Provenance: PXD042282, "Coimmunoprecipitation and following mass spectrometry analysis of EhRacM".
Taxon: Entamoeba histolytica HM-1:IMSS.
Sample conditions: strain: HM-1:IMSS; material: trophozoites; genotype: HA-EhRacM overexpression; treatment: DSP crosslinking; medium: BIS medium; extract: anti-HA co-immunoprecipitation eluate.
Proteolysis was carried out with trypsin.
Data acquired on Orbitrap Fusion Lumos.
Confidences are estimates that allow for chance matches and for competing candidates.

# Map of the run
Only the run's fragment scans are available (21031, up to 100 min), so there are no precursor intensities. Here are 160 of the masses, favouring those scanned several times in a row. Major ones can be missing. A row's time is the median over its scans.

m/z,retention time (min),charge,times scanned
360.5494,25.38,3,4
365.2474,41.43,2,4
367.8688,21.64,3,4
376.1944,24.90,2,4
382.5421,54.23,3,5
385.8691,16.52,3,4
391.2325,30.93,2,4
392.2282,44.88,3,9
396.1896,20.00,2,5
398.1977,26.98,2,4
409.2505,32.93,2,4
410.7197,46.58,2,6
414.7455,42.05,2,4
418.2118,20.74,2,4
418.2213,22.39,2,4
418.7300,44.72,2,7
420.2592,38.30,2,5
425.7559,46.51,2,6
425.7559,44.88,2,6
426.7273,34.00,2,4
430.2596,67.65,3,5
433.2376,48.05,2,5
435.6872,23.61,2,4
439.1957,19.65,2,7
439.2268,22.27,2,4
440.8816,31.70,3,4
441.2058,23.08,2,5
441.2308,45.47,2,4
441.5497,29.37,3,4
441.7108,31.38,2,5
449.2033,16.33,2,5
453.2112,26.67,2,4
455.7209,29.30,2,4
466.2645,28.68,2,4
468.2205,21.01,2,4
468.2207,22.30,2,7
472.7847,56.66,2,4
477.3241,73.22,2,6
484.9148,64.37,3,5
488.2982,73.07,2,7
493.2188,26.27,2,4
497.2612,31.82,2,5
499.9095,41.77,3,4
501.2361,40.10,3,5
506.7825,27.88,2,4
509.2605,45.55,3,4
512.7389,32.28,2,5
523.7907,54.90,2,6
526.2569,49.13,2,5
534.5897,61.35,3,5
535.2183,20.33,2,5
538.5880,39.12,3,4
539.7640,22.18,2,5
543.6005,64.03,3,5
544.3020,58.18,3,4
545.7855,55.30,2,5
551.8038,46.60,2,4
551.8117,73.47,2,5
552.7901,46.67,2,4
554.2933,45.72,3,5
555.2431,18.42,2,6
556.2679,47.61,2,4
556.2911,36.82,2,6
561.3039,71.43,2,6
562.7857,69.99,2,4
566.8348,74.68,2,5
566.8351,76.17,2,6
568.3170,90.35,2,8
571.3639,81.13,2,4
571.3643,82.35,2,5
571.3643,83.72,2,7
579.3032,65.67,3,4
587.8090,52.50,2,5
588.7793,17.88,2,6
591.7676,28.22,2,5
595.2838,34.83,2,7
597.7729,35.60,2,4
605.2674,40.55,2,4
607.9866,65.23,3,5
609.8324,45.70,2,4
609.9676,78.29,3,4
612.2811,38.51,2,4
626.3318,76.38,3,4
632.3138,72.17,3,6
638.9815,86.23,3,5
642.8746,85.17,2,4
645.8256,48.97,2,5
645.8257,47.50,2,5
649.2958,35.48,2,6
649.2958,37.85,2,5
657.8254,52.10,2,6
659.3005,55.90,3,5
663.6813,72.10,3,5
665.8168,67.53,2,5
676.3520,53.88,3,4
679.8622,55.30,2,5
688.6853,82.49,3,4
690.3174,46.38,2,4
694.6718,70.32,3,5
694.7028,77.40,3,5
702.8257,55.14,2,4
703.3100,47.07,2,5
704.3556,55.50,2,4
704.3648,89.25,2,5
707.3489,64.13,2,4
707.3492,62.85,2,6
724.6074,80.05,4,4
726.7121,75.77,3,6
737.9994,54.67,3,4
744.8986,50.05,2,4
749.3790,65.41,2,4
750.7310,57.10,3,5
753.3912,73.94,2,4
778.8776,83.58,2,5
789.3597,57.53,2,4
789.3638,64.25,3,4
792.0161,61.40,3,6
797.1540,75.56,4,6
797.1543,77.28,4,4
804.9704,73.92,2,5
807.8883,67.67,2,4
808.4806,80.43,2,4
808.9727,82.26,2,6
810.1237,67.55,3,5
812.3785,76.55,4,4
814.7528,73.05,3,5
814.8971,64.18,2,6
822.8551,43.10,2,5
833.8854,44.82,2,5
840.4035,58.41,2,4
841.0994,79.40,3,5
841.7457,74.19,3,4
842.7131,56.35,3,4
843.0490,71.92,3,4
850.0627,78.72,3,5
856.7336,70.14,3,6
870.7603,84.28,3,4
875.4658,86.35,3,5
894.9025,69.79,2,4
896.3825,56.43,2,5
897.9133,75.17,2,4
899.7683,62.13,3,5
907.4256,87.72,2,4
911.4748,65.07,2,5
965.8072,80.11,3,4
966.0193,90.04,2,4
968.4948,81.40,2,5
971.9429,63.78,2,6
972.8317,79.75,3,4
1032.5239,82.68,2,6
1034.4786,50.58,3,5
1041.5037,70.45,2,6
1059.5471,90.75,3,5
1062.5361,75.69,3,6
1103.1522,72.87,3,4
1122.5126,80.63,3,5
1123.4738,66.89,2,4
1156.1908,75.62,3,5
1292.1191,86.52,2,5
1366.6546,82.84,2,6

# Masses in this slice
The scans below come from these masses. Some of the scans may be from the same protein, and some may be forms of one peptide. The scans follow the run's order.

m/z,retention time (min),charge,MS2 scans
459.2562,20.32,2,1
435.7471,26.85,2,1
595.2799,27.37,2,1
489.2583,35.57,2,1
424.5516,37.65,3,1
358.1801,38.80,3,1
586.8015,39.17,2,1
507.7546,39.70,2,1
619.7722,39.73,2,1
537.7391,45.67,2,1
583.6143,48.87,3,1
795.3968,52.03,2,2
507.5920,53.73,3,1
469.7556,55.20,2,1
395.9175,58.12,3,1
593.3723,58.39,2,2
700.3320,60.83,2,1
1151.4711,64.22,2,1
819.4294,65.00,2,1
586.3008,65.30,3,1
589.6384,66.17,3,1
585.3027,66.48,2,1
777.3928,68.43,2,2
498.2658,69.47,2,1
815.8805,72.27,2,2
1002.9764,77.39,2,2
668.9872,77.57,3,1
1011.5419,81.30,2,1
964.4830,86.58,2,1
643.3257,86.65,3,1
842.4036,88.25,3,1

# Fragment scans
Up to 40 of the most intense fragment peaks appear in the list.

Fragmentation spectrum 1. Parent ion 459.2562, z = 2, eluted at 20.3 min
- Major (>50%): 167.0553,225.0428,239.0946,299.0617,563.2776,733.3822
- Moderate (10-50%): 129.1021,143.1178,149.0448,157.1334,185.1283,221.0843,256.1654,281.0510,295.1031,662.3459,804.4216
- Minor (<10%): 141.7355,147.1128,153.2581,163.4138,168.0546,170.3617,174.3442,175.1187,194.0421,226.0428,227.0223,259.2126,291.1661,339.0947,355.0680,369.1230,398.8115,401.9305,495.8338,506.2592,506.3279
Possible identities:
#1 IAAVGSQSGK [0.99]
From: Peptidyl-prolyl cis-trans isomerase (EHI_128100, C4M525)
Peak identities: y1-H2O 129.1021 | y1 147.1128 | a2 157.1334 | b2 185.1283 | b3 256.1654 | y3 291.1661 | y5 506.2592 | y6 563.2776 | y7 662.3459 | y8 733.3822 | y9 804.4216

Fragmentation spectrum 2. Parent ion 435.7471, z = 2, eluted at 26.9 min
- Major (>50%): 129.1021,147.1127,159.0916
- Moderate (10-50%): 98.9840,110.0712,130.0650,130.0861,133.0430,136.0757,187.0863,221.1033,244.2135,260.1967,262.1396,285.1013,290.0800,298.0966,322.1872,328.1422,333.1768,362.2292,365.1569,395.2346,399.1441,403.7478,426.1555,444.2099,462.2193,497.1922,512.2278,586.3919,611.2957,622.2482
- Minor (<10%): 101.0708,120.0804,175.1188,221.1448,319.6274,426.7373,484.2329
Possible identities:
#1 M[Oxidation]HNIVLK [0.99]
From: Sulfotransferase (EHI_140740, C4M3P6)
Peak identities: Imm-H 110.0712 | y1-H2O 129.1021 | y1-NH3 130.0861 | y1 147.1127 | b2-CH4SO 221.1033 | y2 260.1967 | b2 285.1013 | y6++ 362.2292 | b3 399.1441 | precursor-CH4SO++ 403.7478 | precursor-H2O++ 426.7373 | a4 484.2329 | b4 512.2278 | y5 586.3919 | b5 611.2957

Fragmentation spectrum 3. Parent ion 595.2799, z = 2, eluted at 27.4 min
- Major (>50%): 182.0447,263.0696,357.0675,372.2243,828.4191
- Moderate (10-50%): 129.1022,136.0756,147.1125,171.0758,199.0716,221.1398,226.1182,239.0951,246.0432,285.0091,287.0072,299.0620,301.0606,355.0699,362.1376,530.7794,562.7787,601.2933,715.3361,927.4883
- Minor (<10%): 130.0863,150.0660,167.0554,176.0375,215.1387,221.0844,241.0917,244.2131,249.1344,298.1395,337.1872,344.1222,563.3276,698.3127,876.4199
Possible identities:
#1 DM[Oxidation]VLNNDPQK [0.99]
From: Sulfotransferase (EHI_140740, C4M3P6)
Peak identities: y1-H2O 129.1022 | y1-NH3 130.0863 | y1 147.1125 | b2-CH4SO 199.0716 | internal PQ 226.1182 | b2 263.0696 | b3-CH4SO 298.1395 | internal NND 344.1222 | b3 362.1376 | y3 372.2243 | y5 601.2933 | y6-NH3 698.3127 | y6 715.3361 | y7 828.4191 | y8 927.4883

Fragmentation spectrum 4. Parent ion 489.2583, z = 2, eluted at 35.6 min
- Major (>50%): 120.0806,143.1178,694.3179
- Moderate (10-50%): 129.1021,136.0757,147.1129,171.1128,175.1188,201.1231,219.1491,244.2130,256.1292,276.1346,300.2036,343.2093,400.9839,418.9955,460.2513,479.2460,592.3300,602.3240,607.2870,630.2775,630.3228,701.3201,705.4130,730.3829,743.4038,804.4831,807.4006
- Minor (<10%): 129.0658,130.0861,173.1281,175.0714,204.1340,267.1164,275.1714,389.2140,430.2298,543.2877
Possible identities:
#1 GILSM[Oxidation]ANAGK [0.99]
From: Peptidyl-prolyl cis-trans isomerase (EHI_128100, C4M525)
Peak identities: y1-H2O 129.1021 | y1-NH3 130.0861 | a2 143.1178 | y1 147.1129 | b2 171.1128 | y2 204.1340 | y3 275.1714 | y4 389.2140 | y5 460.2513 | y6-CH4SO 543.2877 | y6 607.2870 | y7-CH4SO 630.3228 | y7 694.3179 | y8-CH4SO 743.4038 | y8 807.4006
Probable second peptide in the scan: SSVLLSSSAK [z=2] - b2 175.0714 | y5 479.2460 | y6 592.3300 | y7 705.4130 | y8 804.4831

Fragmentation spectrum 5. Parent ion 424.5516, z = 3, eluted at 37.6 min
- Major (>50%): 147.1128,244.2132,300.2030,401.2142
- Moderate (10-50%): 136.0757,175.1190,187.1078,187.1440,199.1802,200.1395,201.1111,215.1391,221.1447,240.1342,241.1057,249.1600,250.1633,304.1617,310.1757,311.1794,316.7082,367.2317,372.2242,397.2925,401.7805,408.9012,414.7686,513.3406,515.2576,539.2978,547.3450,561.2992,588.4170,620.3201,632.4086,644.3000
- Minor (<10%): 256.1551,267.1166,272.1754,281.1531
Possible identities:
#1 EKWIAENPER [0.99]
From: Sulfotransferase (EHI_140740, C4M3P6)
Peak identities: y1 175.1190 | y3++ 201.1111 | b2-H2O 240.1342 | y2 304.1617 | y3 401.2142 | y4 515.2576 | b4-H2O 539.2978 | y5 644.3000

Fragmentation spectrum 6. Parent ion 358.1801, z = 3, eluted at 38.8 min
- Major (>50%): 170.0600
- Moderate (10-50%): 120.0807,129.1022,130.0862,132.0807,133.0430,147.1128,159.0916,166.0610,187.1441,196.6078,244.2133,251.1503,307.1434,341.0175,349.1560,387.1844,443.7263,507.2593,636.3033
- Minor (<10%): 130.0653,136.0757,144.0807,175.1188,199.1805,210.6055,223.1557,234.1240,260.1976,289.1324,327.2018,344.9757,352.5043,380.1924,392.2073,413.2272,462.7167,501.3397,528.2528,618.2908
Possible identities:
#1 WLHESIC[Carbamidomethyl]K [0.99]
From: Sulfotransferase (EHI_140740, C4M3P6)
Peak identities: y1-H2O 129.1022 | y1-NH3 130.0862 | Imm-C(cam) 133.0430 | y1 147.1128 | Imm-W 159.0916 | y2-H2O 289.1324 | y2 307.1434 | precursor-NH3+++ 352.5043 | internal LHE 380.1924 | y6++ 387.1844 | y7++ 443.7263 | y4 507.2593 | y5-H2O 618.2908 | y5 636.3033

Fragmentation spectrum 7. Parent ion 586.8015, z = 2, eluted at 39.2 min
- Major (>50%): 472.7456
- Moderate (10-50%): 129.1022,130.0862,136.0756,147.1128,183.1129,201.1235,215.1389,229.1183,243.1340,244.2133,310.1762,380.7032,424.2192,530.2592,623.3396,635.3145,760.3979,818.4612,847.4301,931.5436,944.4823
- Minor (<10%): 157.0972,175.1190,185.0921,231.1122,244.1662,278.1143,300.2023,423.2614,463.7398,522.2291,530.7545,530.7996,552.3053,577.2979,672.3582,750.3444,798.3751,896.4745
Possible identities:
#1 LDPSHAELYK [0.99]
From: Sulfotransferase (EHI_140740, C4M3P6)
Peak identities: y1-H2O 129.1022 | y1-NH3 130.0862 | Imm-Y 136.0756 | y1 147.1128 | internal PS-CO 157.0972 | internal PS 185.0921 | a2 201.1235 | internal EL-CO 215.1389 | b2 229.1183 | internal EL 243.1340 | y2 310.1762 | y6++ 380.7032 | y3 423.2614 | y7++ 424.2192 | y8-H2O++ 463.7398 | y8++ 472.7456 | internal PSHAE 522.2291 | y9++ 530.2592 | y4 552.3053 | y5 623.3396 | internal PSHAEL 635.3145 | b7 750.3444 | y6 760.3979 | y7 847.4301 | y8 944.4823

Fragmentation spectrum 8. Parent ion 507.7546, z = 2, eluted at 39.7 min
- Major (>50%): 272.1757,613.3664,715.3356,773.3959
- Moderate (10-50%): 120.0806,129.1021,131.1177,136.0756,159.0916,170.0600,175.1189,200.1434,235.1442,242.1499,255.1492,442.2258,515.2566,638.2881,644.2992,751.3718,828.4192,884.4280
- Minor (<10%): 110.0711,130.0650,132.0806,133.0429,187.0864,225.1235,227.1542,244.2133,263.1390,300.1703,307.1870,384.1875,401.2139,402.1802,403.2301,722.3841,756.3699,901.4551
Against scan 5, the neutral mass is about 257.14 Da lighter. Shared peaks include that scan's y1, y3, y4 and y5.
Possible identities:
#1 WIAENPER [0.99]
From: Sulfotransferase (EHI_140740, C4M3P6)
Peak identities: Imm-W 159.0916 | y1 175.1189 | a2 272.1757 | b2 300.1703 | y3-NH3 384.1875 | y3 401.2139 | y4 515.2566 | y5 644.2992 | y6 715.3356 | y7 828.4192
Probable second peptide in the scan: IQC[Carbamidomethyl]PIVER [z=2] - b2 242.1499 | b3 402.1802 | y3 403.2301 | y5 613.3664 | y6 773.3959 | y7 901.4551

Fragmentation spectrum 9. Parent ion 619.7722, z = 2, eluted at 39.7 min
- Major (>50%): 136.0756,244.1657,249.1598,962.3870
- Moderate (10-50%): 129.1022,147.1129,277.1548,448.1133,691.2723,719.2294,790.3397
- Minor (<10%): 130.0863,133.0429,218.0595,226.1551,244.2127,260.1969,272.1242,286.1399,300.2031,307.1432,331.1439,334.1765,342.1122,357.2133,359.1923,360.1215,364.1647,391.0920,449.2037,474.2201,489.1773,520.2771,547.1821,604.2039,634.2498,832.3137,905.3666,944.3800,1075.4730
Possible identities:
#1 YLGDVGC[Carbamidomethyl]DDPK [0.99]
From: Sulfotransferase (EHI_140740, C4M3P6)
Peak identities: y1-H2O 129.1022 | y1-NH3 130.0863 | Imm-C(cam) 133.0429 | Imm-Y 136.0756 | y1 147.1129 | internal GC[Carbamidomethyl] 218.0595 | y2-H2O 226.1551 | y2 244.1657 | a2 249.1598 | internal GDV 272.1242 | b2 277.1548 | internal LGD 286.1399 | b3 334.1765 | y3 359.1923 | internal C[Carbamidomethyl]DD 391.0920 | internal GC[Carbamidomethyl]DD 448.1133 | b4 449.2037 | y4 474.2201 | y5 634.2498 | y6 691.2723 | y7 790.3397 | y8 905.3666 | y9-H2O 944.3800 | y9 962.3870 | y10 1075.4730

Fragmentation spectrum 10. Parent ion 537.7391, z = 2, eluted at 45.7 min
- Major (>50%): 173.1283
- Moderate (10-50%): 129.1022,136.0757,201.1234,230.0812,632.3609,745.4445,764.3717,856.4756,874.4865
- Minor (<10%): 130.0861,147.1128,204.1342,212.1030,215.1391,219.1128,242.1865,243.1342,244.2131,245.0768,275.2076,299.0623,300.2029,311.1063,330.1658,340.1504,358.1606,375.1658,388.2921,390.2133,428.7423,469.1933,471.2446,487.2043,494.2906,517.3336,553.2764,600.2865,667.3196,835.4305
Possible identities:
#1 YM[Oxidation]PNYWGK [0.99]
From: Sulfotransferase (EHI_140740, C4M3P6)
Peak identities: y1-H2O 129.1022 | y1-NH3 130.0861 | Imm-Y 136.0757 | y1 147.1128 | y2 204.1342 | b2 311.1063 | y3 390.2133 | y4 553.2764 | y5 667.3196 | y6 764.3717

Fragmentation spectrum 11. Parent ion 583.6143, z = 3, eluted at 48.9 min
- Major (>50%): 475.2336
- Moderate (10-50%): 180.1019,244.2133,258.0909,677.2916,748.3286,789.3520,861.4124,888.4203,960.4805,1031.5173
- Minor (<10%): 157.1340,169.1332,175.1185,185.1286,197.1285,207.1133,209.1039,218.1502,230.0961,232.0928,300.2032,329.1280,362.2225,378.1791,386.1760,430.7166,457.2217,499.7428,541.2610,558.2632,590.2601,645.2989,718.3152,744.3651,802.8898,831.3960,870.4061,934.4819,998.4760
Possible identities:
#1 SGSTFTHAVLASDPC[Carbamidomethyl]AK [0.99]
From: Sulfotransferase (EHI_140740, C4M3P6)
Peak identities: internal LA-CO 157.1340 | internal LA 185.1286 | internal HA 209.1039 | y2 218.1502 | internal PC[Carbamidomethyl]-CO 230.0961 | b3 232.0928 | internal PC[Carbamidomethyl] 258.0909 | internal PC[Carbamidomethyl]A 329.1280 | y3 378.1791 | b8-H2O++ 386.1760 | y4-H2O 457.2217 | y4 475.2336 | y5 590.2601 | y6 677.2916 | b7 718.3152 | y7 748.3286 | b8 789.3520 | y15++ 802.8898 | y16++ 831.3960 | y8 861.4124 | b9-H2O 870.4061 | b9 888.4203 | y9 960.4805 | y10 1031.5173

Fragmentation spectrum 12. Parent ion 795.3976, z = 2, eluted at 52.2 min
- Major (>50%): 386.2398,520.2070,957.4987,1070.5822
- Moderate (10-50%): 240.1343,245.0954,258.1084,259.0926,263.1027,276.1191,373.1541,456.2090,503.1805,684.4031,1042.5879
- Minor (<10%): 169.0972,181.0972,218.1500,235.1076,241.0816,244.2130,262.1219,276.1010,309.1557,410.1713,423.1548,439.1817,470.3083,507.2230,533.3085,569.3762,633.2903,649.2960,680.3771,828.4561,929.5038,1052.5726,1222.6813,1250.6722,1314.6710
Possible identities:
#1 RVTIVDSGELPM[Oxidation]QE [0.99]
From: Peptidyl-prolyl cis-trans isomerase (EHI_128100, C4M525)
Peak identities: internal PM[Oxidation] 245.0954 | y2-H2O 258.1084 | y2-NH3 259.0926 | internal M[Oxidation]Q 276.1010 | y2 276.1191 | internal PM[Oxidation]Q 373.1541 | y3 423.1548 | y4-CH4SO 456.2090 | b4 470.3083 | y4-NH3 503.1805 | y4 520.2070 | b5 569.3762 | y5 633.2903 | b6 684.4031 | b8 828.4561 | a9 929.5038 | b9 957.4987 | a10 1042.5879 | b10-H2O 1052.5726 | b10 1070.5822 | b12-CH4SO 1250.6722 | b12 1314.6710

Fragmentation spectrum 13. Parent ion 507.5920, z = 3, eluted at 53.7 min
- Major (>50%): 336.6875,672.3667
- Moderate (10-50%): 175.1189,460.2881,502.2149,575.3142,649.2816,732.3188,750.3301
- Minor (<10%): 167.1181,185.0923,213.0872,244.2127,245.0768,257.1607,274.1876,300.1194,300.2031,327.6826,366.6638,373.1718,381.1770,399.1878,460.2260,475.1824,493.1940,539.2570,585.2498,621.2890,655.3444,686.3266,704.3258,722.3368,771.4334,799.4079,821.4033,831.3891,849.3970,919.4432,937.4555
Possible identities:
#1 KEDEFTVPDSVVR [0.99]
From: Sulfotransferase (EHI_140740, C4M3P6)
Peak identities: y1 175.1189 | internal PD-CO 185.0923 | internal PD 213.0872 | internal ED 245.0768 | y2-NH3 257.1607 | y2 274.1876 | internal PDS 300.1194 | y6-H2O++ 327.6826 | y6++ 336.6875 | b6-H2O++ 366.6638 | b3 373.1718 | internal VPDS 399.1878 | y4 460.2881 | internal DEFT 493.1940 | b4 502.2149 | y5 575.3142 | a5 621.2890 | b5 649.2816 | y6-NH3 655.3444 | y6 672.3667 | a6 722.3368 | b6-H2O 732.3188 | b6 750.3301 | y7 771.4334 | a7 821.4033 | b7-H2O 831.3891 | b7 849.3970

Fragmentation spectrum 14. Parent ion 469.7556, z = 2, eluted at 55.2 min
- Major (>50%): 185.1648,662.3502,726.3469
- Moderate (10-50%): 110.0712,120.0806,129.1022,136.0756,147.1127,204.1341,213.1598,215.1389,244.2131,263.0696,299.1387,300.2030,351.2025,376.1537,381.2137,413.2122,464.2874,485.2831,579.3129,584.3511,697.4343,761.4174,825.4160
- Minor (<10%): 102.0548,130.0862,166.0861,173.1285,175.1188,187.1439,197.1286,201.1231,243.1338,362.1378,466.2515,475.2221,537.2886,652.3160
Possible identities:
#1 IVM[Oxidation]DLFGK [0.99]
From: Peptidyl-prolyl cis-trans isomerase (EHI_128100, C4M525)
Peak identities: Imm-F 120.0806 | y1-H2O 129.1022 | y1-NH3 130.0862 | y1 147.1127 | a2 185.1648 | y2 204.1341 | b2 213.1598 | internal M[Oxidation]D 263.0696 | y3 351.2025 | internal VM[Oxidation]D 362.1378 | internal M[Oxidation]DL 376.1537 | y7-CH4SO++ 381.2137 | y7++ 413.2122 | y4 464.2874 | b4 475.2221 | y5 579.3129 | y6-CH4SO 662.3502 | y6 726.3469 | y7-CH4SO 761.4174 | y7 825.4160

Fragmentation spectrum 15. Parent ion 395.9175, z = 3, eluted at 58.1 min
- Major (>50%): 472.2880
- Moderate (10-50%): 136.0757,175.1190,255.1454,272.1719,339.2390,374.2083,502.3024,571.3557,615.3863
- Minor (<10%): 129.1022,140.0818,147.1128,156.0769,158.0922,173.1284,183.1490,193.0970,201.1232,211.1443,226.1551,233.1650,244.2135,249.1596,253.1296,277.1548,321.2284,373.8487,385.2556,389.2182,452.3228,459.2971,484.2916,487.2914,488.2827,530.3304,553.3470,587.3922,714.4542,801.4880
Possible identities:
#1 KPIYIVSLPR [0.99]
From: Sulfotransferase (EHI_140740, C4M3P6)
Peak identities: Imm-Y 136.0757 | y1-NH3 158.0922 | internal SL-CO 173.1284 | y1 175.1190 | internal PI-CO 183.1490 | internal SL 201.1232 | internal PI 211.1443 | b2 226.1551 | internal IY-CO 249.1596 | y2-NH3 255.1454 | y2 272.1719 | internal IY 277.1548 | b3-H2O 321.2284 | b3 339.2390 | internal PIY 374.2083 | y3 385.2556 | y4 472.2880 | b4-H2O 484.2916 | internal PIYI 487.2914 | b4 502.3024 | y5-H2O 553.3470 | y5 571.3557 | a5 587.3922 | b5 615.3863 | b6 714.4542 | b7 801.4880

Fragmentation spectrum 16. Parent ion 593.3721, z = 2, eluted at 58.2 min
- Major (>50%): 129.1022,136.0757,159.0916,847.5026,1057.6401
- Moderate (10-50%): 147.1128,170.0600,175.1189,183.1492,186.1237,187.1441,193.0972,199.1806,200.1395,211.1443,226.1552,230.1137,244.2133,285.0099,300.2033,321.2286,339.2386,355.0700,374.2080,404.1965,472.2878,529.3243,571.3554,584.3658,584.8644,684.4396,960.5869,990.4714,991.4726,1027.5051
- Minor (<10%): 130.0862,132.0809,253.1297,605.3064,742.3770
Same neutral mass as scan 15, at another charge and at about the same time. Recurring here: that scan's b2, b3, y1, y4 and y5.
Possible identities:
#1 KPIYIVSLPR [0.99]
From: Sulfotransferase (EHI_140740, C4M3P6)
Peak identities: Imm-Y 136.0757 | y1 175.1189 | internal PI-CO 183.1492 | internal PI 211.1443 | b2 226.1552 | b3-H2O 321.2286 | b3 339.2386 | internal PIY 374.2080 | y4 472.2878 | y9++ 529.3243 | y5 571.3554 | precursor-H2O++ 584.3658 | precursor-H2O++ isotope 584.8644 | y6 684.4396 | y7 847.5026 | y8 960.5869 | y9 1057.6401

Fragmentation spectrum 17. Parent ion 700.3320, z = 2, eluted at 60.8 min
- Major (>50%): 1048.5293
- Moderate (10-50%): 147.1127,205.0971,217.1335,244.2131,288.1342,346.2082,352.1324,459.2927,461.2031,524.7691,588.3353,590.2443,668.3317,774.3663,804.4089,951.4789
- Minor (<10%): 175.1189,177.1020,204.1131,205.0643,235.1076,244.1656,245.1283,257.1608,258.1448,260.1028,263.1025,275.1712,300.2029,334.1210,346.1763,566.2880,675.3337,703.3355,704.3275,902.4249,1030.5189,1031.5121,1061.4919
Possible identities:
#1 FGM[Oxidation]PFTDELAQK [0.99]
From: Sulfotransferase (EHI_140740, C4M3P6)
Peak identities: y1 147.1127 | a2 177.1020 | internal GM[Oxidation] 205.0643 | b2 205.0971 | internal PF-CO 217.1335 | internal PF 245.1283 | y2-H2O 257.1608 | y2-NH3 258.1448 | y2 275.1712 | b3-CH4SO 288.1342 | b3-H2O 334.1210 | internal PFT 346.1763 | y3 346.2082 | b3 352.1324 | y4 459.2927 | internal PFTD 461.2031 | y9++ 524.7691 | y5 588.3353 | internal PFTDE 590.2443 | precursor-CH4SO++ 668.3317 | y7 804.4089 | y8 951.4789 | y9-H2O 1030.5189 | y9-NH3 1031.5121 | y9 1048.5293 | b10-CH4SO 1061.4919

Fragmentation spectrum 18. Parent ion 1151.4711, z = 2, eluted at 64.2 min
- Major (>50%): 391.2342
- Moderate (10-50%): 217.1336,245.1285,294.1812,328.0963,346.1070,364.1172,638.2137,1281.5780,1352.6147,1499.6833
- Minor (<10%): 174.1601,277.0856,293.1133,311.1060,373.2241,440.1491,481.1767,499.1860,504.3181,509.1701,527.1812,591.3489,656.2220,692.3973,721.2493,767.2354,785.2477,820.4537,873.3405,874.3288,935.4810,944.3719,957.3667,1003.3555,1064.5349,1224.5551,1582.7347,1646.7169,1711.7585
Possible identities:
#1 ESM[Oxidation]YEM[Oxidation]FAGC[Carbamidomethyl]EDQTSIPFK [0.99]
From: Sulfotransferase (EHI_140740, C4M3P6)
Peak identities: internal PF-CO 217.1336 | internal PF 245.1285 | internal EM[Oxidation] 277.0856 | internal YE 293.1133 | y2 294.1812 | internal M[Oxidation]Y 311.1060 | b3-H2O 346.1070 | b3 364.1172 | y3-H2O 373.2241 | y3 391.2342 | internal M[Oxidation]YE 440.1491 | a4 499.1860 | y4 504.3181 | b4-H2O 509.1701 | b4 527.1812 | y5 591.3489 | b5-H2O 638.2137 | b5 656.2220 | y6 692.3973 | b6-H2O 785.2477 | y7 820.4537 | y8 935.4810 | b8-CH4SO 957.3667 | b8-H2O 1003.3555 | y9 1064.5349 | y10 1224.5551 | y11 1281.5780 | y12 1352.6147 | y13 1499.6833 | y14 1646.7169 | y15-CH4SO 1711.7585

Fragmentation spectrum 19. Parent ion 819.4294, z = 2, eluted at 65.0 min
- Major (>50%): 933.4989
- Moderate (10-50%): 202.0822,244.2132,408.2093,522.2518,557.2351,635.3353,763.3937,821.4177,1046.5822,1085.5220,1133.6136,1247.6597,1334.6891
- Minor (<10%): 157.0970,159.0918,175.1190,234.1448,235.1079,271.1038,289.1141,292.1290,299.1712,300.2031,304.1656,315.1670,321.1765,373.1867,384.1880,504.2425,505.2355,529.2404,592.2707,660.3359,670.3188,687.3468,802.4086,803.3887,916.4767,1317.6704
Possible identities:
#1 VGFSNSIIGQINSSSK [0.99]
From: Sulfotransferase (EHI_140740, C4M3P6)
Peak identities: b2 157.0970 | internal SN 202.0822 | y2 234.1448 | internal FS 235.1079 | internal SNS-H2O 271.1038 | internal SNS 289.1141 | internal GFS 292.1290 | internal IGQ 299.1712 | b3 304.1656 | internal NSI 315.1670 | y3 321.1765 | b4-H2O 373.1867 | y4 408.2093 | y5-H2O 504.2425 | b5 505.2355 | y5 522.2518 | b6 592.2707 | y6 635.3353 | b7-H2O 687.3468 | y7 763.3937 | y8-H2O 802.4086 | y8-NH3 803.3887 | y9-NH3 916.4767 | y9 933.4989 | y10 1046.5822 | y11 1133.6136 | y12 1247.6597 | b13 1317.6704 | y13 1334.6891

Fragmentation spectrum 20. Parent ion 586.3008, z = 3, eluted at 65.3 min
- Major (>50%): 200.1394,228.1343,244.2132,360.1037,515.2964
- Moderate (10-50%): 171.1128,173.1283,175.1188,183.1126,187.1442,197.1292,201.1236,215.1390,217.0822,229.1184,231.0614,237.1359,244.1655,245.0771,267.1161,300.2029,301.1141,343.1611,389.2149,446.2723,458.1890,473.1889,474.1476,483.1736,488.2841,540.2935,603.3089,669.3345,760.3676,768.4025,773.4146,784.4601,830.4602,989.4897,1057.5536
Possible identities:
#1 HVVFGEVSEGLDVVDR [0.99]
From: Peptidyl-prolyl cis-trans isomerase (EHI_128100, C4M525)
Peak identities: y1 175.1188 | b2 237.1359 | y3 389.2149 | y4 488.2841 | b5 540.2935 | y5 603.3089 | b6 669.3345 | b7 768.4025 | y7 773.4146 | y9 989.4897

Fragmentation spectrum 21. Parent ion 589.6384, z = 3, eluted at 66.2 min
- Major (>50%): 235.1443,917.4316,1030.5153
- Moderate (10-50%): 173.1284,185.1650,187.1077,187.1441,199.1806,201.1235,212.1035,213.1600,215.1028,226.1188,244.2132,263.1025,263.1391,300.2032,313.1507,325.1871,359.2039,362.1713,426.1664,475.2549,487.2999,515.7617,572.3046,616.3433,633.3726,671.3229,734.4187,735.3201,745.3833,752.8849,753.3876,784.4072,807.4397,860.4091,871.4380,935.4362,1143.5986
Possible identities:
#1 VYFDVIIGDEEKPSR [0.99]
From: Peptidyl-prolyl cis-trans isomerase (EHI_128100, C4M525)
Peak identities: internal VI-CO 185.1650 | internal DV-CO 187.1077 | internal VI 213.1600 | internal DV 215.1028 | a2 235.1443 | internal FD 263.1025 | b2 263.1391 | y3 359.2039 | internal FDV 362.1713 | internal YFD 426.1664 | internal FDVI 475.2549 | y4 487.2999 | y9++ 515.7617 | y10++ 572.3046 | y5 616.3433 | y6 745.3833 | y13++ 752.8849 | y13++ isotope 753.3876 | y7 860.4091 | y8 917.4316 | y9 1030.5153 | y10 1143.5986

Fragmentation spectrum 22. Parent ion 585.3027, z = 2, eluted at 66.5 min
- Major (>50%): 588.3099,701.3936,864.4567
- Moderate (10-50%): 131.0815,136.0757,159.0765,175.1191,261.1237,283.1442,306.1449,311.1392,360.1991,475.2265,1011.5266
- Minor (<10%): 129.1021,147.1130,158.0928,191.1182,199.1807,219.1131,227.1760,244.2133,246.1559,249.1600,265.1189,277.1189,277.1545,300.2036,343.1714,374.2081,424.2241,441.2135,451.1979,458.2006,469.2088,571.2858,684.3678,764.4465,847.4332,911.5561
Possible identities:
#1 SAFYLLDNAR [0.99]
From: Sulfotransferase (EHI_140740, C4M3P6)
Peak identities: a2 131.0815 | Imm-Y 136.0757 | y1-NH3 158.0928 | b2 159.0765 | y1 175.1191 | internal AF-CO 191.1182 | internal LL-CO 199.1807 | internal AF 219.1131 | internal LL 227.1760 | y2 246.1559 | internal YL-CO 249.1600 | internal YL 277.1545 | internal FY-CO 283.1442 | b3 306.1449 | internal FY 311.1392 | y3-NH3 343.1714 | y3 360.1991 | internal FYL 424.2241 | a4 441.2135 | b4-H2O 451.1979 | y4-NH3 458.2006 | b4 469.2088 | y4 475.2265 | y5-NH3 571.2858 | y5 588.3099 | y6-NH3 684.3678 | y6 701.3936 | y7-NH3 847.4332 | y7 864.4567 | y8 1011.5266

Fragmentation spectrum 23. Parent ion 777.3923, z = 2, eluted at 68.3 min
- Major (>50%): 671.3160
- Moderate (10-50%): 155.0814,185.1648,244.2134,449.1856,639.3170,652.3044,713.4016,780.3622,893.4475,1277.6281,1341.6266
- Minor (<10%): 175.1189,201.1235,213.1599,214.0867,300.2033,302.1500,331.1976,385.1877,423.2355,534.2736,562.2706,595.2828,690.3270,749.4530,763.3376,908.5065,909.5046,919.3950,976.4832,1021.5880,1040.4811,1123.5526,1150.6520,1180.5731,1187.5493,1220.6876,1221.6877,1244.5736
Possible identities:
#1 VIPGFM[Oxidation]IQGGDFTR [0.99]
From: Peptidyl-prolyl cis-trans isomerase (EHI_128100, C4M525)
Peak identities: internal PG 155.0814 | y1 175.1189 | a2 185.1648 | b2 213.1599 | internal PGF 302.1500 | y3 423.2355 | internal PGFM[Oxidation] 449.1856 | internal PGFM[Oxidation]I 562.2706 | y5 595.2828 | y12-CH4SO++ 639.3170 | y6 652.3044 | y12++ 671.3160 | internal PGFM[Oxidation]IQ 690.3270 | y7-NH3 763.3376 | y7 780.3622 | y8 893.4475 | y9-CH4SO 976.4832 | y9 1040.4811 | y10-CH4SO 1123.5526 | y11-CH4SO 1180.5731 | y10 1187.5493 | y11 1244.5736 | y12-CH4SO 1277.6281 | y12 1341.6266

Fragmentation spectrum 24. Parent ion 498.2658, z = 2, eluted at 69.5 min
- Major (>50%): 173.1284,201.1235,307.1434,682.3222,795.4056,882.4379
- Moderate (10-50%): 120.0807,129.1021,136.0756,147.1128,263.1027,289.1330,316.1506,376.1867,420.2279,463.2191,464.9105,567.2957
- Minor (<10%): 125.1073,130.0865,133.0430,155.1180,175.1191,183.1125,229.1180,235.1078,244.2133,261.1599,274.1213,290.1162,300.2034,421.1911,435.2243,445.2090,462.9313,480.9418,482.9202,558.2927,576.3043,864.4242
Possible identities:
#1 LSIDFLC[Carbamidomethyl]K [0.99]
From: Sulfotransferase (EHI_140740, C4M3P6)
Peak identities: Imm-F 120.0807 | y1-H2O 129.1021 | y1-NH3 130.0865 | Imm-C(cam) 133.0430 | y1 147.1128 | a2 173.1284 | b2-H2O 183.1125 | b2 201.1235 | internal ID 229.1180 | internal DF-CO 235.1078 | internal FL 261.1599 | internal DF 263.1027 | internal LC[Carbamidomethyl] 274.1213 | y2-H2O 289.1330 | y2-NH3 290.1162 | y2 307.1434 | internal SID 316.1506 | internal IDF 376.1867 | y3 420.2279 | internal FLC[Carbamidomethyl] 421.1911 | internal SIDF 463.2191 | b5-H2O 558.2927 | y4 567.2957 | b5 576.3043 | y5 682.3222 | y6 795.4056 | y7-H2O 864.4242 | y7 882.4379

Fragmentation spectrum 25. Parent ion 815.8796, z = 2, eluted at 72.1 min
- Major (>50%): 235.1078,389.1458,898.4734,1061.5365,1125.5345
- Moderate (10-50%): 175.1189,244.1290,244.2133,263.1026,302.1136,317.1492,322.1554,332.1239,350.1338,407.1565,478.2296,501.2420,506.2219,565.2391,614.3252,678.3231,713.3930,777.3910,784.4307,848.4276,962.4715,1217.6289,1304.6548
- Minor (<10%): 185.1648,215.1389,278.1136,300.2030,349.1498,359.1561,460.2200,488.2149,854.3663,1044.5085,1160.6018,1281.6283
Possible identities:
#1 DFSGVYNAVLNEM[Oxidation]R [0.99]
From: Sulfotransferase (EHI_140740, C4M3P6)
Peak identities: y1 175.1189 | a2 235.1078 | internal SGV 244.1290 | b2 263.1026 | internal YN 278.1136 | y2 322.1554 | b3-H2O 332.1239 | internal YNA 349.1498 | b3 350.1338 | b4-H2O 389.1458 | b4 407.1565 | a5 478.2296 | b5-H2O 488.2149 | y4-CH4SO 501.2420 | b5 506.2219 | y4 565.2391 | y5-CH4SO 614.3252 | y5 678.3231 | y6-CH4SO 713.3930 | y6 777.3910 | y7-CH4SO 784.4307 | y7 848.4276 | b8 854.3663 | y8-CH4SO 898.4734 | y8 962.4715 | y9-CH4SO 1061.5365 | y9 1125.5345 | y10-CH4SO 1160.6018 | y11-CH4SO 1217.6289 | y11 1281.6283 | y12-CH4SO 1304.6548

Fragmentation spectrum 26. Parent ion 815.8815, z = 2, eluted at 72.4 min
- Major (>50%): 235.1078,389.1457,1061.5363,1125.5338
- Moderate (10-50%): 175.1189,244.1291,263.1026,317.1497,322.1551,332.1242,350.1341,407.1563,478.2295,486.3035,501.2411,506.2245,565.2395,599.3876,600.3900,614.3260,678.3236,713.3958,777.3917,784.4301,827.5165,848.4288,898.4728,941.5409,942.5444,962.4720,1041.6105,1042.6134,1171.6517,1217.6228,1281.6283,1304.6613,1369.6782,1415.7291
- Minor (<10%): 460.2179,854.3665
The same precursor as scan 25 and at about the same time. Recurring here: that scan's y2, y4, y5, y6, y7, y8, y9 and y11.
Possible identities:
#1 DFSGVYNAVLNEM[Oxidation]R [0.99]
From: Sulfotransferase (EHI_140740, C4M3P6)
Peak identities: y1 175.1189 | a2 235.1078 | internal SGV 244.1291 | b2 263.1026 | y2 322.1551 | b3-H2O 332.1242 | b3 350.1341 | b4-H2O 389.1457 | b4 407.1563 | a5 478.2295 | y4-CH4SO 501.2411 | b5 506.2245 | y4 565.2395 | y5-CH4SO 614.3260 | y5 678.3236 | y6-CH4SO 713.3958 | y6 777.3917 | y7-CH4SO 784.4301 | y7 848.4288 | b8 854.3665 | y8-CH4SO 898.4728 | y8 962.4720 | y9-CH4SO 1061.5363 | y9 1125.5338 | y11-CH4SO 1217.6228 | y11 1281.6283 | y12-CH4SO 1304.6613

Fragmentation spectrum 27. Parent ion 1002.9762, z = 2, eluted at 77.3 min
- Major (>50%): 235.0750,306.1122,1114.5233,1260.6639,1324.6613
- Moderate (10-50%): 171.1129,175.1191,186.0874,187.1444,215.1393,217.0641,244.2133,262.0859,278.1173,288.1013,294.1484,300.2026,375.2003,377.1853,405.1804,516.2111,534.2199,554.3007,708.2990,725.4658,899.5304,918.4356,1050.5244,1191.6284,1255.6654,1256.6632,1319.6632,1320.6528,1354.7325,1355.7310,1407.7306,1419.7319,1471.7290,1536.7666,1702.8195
Possible identities:
#1 M[Oxidation]SAVEFPLPENGYFLM[Oxidation]K [0.99]
From: Sulfotransferase (EHI_140740, C4M3P6)
Peak identities: internal AV 171.1129 | b2-H2O 217.0641 | b2 235.0750 | a3 278.1173 | b3-H2O 288.1013 | y2 294.1484 | b3 306.1122 | a4 377.1853 | b4 405.1804 | b5-H2O 516.2111 | b5 534.2199 | y4 554.3007 | internal PENGYF 708.2990 | y9-CH4SO 1050.5244 | y9 1114.5233 | y11-CH4SO 1260.6639 | y11 1324.6613 | y12-CH4SO 1407.7306 | y12 1471.7290 | y13-CH4SO 1536.7666

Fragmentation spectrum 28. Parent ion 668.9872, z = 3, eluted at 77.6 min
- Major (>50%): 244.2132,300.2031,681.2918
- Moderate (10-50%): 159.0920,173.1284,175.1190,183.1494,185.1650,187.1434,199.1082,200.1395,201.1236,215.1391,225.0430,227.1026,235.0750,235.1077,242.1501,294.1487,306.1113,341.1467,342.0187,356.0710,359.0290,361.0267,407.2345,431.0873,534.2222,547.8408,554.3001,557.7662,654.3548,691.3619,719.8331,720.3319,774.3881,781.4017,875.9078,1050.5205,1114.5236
The same neutral mass as scan 27, at another charge and at about the same time. The peaks in common include that scan's b2, b3, b5, y2, y4 and y9.
Possible identities:
#1 M[Oxidation]SAVEFPLPENGYFLM[Oxidation]K [0.99]
From: Sulfotransferase (EHI_140740, C4M3P6)
Peak identities: b2 235.0750 | y2 294.1487 | b3 306.1113 | internal PEN 341.1467 | y3 407.2345 | b5 534.2222 | y4 554.3001 | y9++ 557.7662 | b6 681.2918 | y6 774.3881 | y9-CH4SO 1050.5205 | y9 1114.5236

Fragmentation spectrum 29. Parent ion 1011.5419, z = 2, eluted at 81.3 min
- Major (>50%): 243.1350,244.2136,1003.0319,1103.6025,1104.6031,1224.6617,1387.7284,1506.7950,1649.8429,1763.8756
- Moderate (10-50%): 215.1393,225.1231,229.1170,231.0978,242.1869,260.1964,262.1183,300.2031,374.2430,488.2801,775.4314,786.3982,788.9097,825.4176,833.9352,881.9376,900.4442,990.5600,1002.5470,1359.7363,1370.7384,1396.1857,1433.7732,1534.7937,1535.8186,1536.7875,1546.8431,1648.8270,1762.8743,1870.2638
Possible identities:
#1 ELIPRPLFEEYFNNIK [0.90]
From: Sulfotransferase (EHI_140740, C4M3P6)
Peak identities: a2 215.1393 | b2-H2O 225.1231 | y2-H2O 242.1869 | b2 243.1350 | y2 260.1964 | internal FN 262.1183 | y3 374.2430 | y4 488.2801 | y13-NH3++ 825.4176 | y13++ 833.9352 | b14++ 881.9376 | precursor-H2O++ 1002.5470 | precursor-NH3++ 1003.0319 | b10 1224.6617 | a11 1359.7363 | b11 1387.7284 | a12 1506.7950 | b12 1534.7937 | b13 1648.8270 | y13-NH3 1649.8429 | b14 1762.8743 | b14 isotope 1763.8756

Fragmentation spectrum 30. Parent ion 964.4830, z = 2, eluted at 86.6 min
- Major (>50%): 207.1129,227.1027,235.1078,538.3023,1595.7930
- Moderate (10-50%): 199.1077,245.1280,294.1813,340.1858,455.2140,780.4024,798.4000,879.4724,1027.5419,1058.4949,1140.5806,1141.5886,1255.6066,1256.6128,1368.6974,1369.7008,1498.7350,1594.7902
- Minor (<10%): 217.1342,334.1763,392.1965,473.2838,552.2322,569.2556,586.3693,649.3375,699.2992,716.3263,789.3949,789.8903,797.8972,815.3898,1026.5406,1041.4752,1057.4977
Possible identities:
#1 SFVPEIDNFVNQPFFK [0.99]
From: Sulfotransferase (EHI_140740, C4M3P6)
Peak identities: internal PE-CO 199.1077 | a2 207.1129 | internal PF-CO 217.1342 | internal PE 227.1027 | b2 235.1078 | internal PF 245.1280 | y2 294.1813 | b3 334.1763 | internal PEI 340.1858 | internal PFF 392.1965 | internal PEID 455.2140 | y4 538.3023 | internal PEIDN 569.2556 | y5-NH3 649.3375 | internal PEIDNF 716.3263 | y6 780.4024 | y13++ 797.8972 | y7 879.4724 | y8 1026.5406 | y9 1140.5806 | y10 1255.6066 | y11 1368.6974 | y13 1594.7902

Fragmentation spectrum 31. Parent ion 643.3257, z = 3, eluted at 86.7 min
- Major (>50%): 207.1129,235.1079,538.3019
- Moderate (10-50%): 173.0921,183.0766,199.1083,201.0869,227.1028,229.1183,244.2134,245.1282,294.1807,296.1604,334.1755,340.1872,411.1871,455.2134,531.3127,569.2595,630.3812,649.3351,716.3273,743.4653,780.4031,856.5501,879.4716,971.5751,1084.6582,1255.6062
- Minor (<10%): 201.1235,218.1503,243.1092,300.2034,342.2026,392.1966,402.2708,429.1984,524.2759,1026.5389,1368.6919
The same neutral mass as scan 30, at another charge and at about the same time. Shared peaks include that scan's b3, y2, y4, y6, y7, y8, y10 and y11.
Possible identities:
#1 SFVPEIDNFVNQPFFK [0.99]
From: Sulfotransferase (EHI_140740, C4M3P6)
Peak identities: internal PE-CO 199.1083 | internal ID-CO 201.1235 | a2 207.1129 | internal PE 227.1028 | internal ID 229.1183 | b2 235.1079 | internal NQ 243.1092 | internal PF 245.1282 | y2 294.1807 | b3 334.1755 | internal PEI 340.1872 | internal PFF 392.1966 | internal PEID 455.2134 | y4 538.3019 | internal PEIDN 569.2595 | y5-NH3 649.3351 | internal PEIDNF 716.3273 | y6 780.4031 | y7 879.4716 | y8 1026.5389 | y10 1255.6062 | y11 1368.6919
Probable second peptide in the scan: EALDLLVEAIAK [z=2] - b2 201.0869 | y2 218.1503 | y4 402.2708 | b4 429.1984 | y5 531.3127 | y6 630.3812 | y7 743.4653 | y8 856.5501 | y9 971.5751 | y10 1084.6582

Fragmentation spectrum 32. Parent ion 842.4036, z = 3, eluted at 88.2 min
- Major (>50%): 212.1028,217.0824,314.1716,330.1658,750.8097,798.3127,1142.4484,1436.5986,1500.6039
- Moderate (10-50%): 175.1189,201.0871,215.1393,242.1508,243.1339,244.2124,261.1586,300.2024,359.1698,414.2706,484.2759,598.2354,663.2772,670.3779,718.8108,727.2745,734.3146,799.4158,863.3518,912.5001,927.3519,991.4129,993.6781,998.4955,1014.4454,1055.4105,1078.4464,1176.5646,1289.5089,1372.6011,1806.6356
Possible identities:
#1 TDLVGLAELLPNFSQEAEM[Oxidation]M[Oxidation]ER [0.99]
From: Protein tyrosine kinase domain-containing protein (EHI_064500, C4M0B9)
Peak identities: y1 175.1189 | internal AE 201.0871 | internal PN 212.1028 | internal EL-CO 215.1393 | b2 217.0824 | internal GLA 242.1508 | internal EL 243.1339 | internal LAE 314.1716 | b3 330.1658 | internal PNF 359.1698 | y4 598.2354 | y5-CH4SO 663.2772 | b7 670.3779 | y12-CH4SO++ 718.8108 | y5 727.2745 | y6-CH4SO 734.3146 | y12++ 750.8097 | y6 798.3127 | b8 799.4158 | y7-CH4SO 863.3518 | b9 912.5001 | y7 927.3519 | y8-CH4SO 991.4129 | y8 1055.4105 | y9-CH4SO 1078.4464 | y9 1142.4484 | y10 1289.5089 | y12 1500.6039

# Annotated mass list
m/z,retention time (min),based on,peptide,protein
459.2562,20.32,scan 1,IAAVGSQSGK,Peptidyl-prolyl cis-trans isomerase (C4M525)
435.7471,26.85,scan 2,M[Oxidation]HNIVLK,Sulfotransferase (C4M3P6)
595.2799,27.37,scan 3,DM[Oxidation]VLNNDPQK,Sulfotransferase (C4M3P6)
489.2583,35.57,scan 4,GILSM[Oxidation]ANAGK,Peptidyl-prolyl cis-trans isomerase (C4M525)
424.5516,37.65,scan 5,EKWIAENPER,Sulfotransferase (C4M3P6)
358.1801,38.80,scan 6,WLHESIC[Carbamidomethyl]K,Sulfotransferase (C4M3P6)
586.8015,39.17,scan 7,LDPSHAELYK,Sulfotransferase (C4M3P6)
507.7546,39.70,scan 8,WIAENPER,Sulfotransferase (C4M3P6)
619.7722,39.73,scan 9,YLGDVGC[Carbamidomethyl]DDPK,Sulfotransferase (C4M3P6)
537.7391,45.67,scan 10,YM[Oxidation]PNYWGK,Sulfotransferase (C4M3P6)
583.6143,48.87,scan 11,SGSTFTHAVLASDPC[Carbamidomethyl]AK,Sulfotransferase (C4M3P6)
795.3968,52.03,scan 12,RVTIVDSGELPM[Oxidation]QE,Peptidyl-prolyl cis-trans isomerase (C4M525)
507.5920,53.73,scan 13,KEDEFTVPDSVVR,Sulfotransferase (C4M3P6)
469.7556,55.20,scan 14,IVM[Oxidation]DLFGK,Peptidyl-prolyl cis-trans isomerase (C4M525)
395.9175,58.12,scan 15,KPIYIVSLPR,Sulfotransferase (C4M3P6)
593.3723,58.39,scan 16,KPIYIVSLPR,Sulfotransferase (C4M3P6)
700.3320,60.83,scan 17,FGM[Oxidation]PFTDELAQK,Sulfotransferase (C4M3P6)
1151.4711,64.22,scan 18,ESM[Oxidation]YEM[Oxidation]FAGC[Carbamidomethyl]EDQTSIPFK,Sulfotransferase (C4M3P6)
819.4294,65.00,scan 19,VGFSNSIIGQINSSSK,Sulfotransferase (C4M3P6)
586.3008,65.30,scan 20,HVVFGEVSEGLDVVDR,Peptidyl-prolyl cis-trans isomerase (C4M525)
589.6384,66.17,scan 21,VYFDVIIGDEEKPSR,Peptidyl-prolyl cis-trans isomerase (C4M525)
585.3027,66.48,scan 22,SAFYLLDNAR,Sulfotransferase (C4M3P6)
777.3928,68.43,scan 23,VIPGFM[Oxidation]IQGGDFTR,Peptidyl-prolyl cis-trans isomerase (C4M525)
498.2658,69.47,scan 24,LSIDFLC[Carbamidomethyl]K,Sulfotransferase (C4M3P6)
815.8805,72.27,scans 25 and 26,DFSGVYNAVLNEM[Oxidation]R,Sulfotransferase (C4M3P6)
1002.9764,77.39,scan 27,M[Oxidation]SAVEFPLPENGYFLM[Oxidation]K,Sulfotransferase (C4M3P6)
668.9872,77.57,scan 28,M[Oxidation]SAVEFPLPENGYFLM[Oxidation]K,Sulfotransferase (C4M3P6)
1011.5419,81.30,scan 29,ELIPRPLFEEYFNNIK,Sulfotransferase (C4M3P6)
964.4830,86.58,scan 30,SFVPEIDNFVNQPFFK,Sulfotransferase (C4M3P6)
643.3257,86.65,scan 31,SFVPEIDNFVNQPFFK,Sulfotransferase (C4M3P6)
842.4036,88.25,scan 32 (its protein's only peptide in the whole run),TDLVGLAELLPNFSQEAEM[Oxidation]M[Oxidation]ER,Protein tyrosine kinase domain-containing protein (C4M0B9) (rests on one peptide)

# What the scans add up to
- Scans 1, 4, 12, 14, 20, 21 and 23: 7 peptides of Peptidyl-prolyl cis-trans isomerase (EHI_128100, C4M525). These scans cover residues 24-46, 82-95, 122-131, 152-177 and 181-194 of its 194 residues.
- Scans 2, 3, 5, 6, 7, 8, 9, 10, 11, 13, 15, 16, 17, 18, 19, 22, 24, 25, 26, 27, 28, 29, 30 and 31: 20 peptides of Sulfotransferase (EHI_140740, C4M3P6). These scans cover residues 22-37, 39-91, 125-151, 172-187, 235-265, 302-311, 314-339, 346-355, 382-393, 396-405, 413-425 and 438-445 of its 446 residues.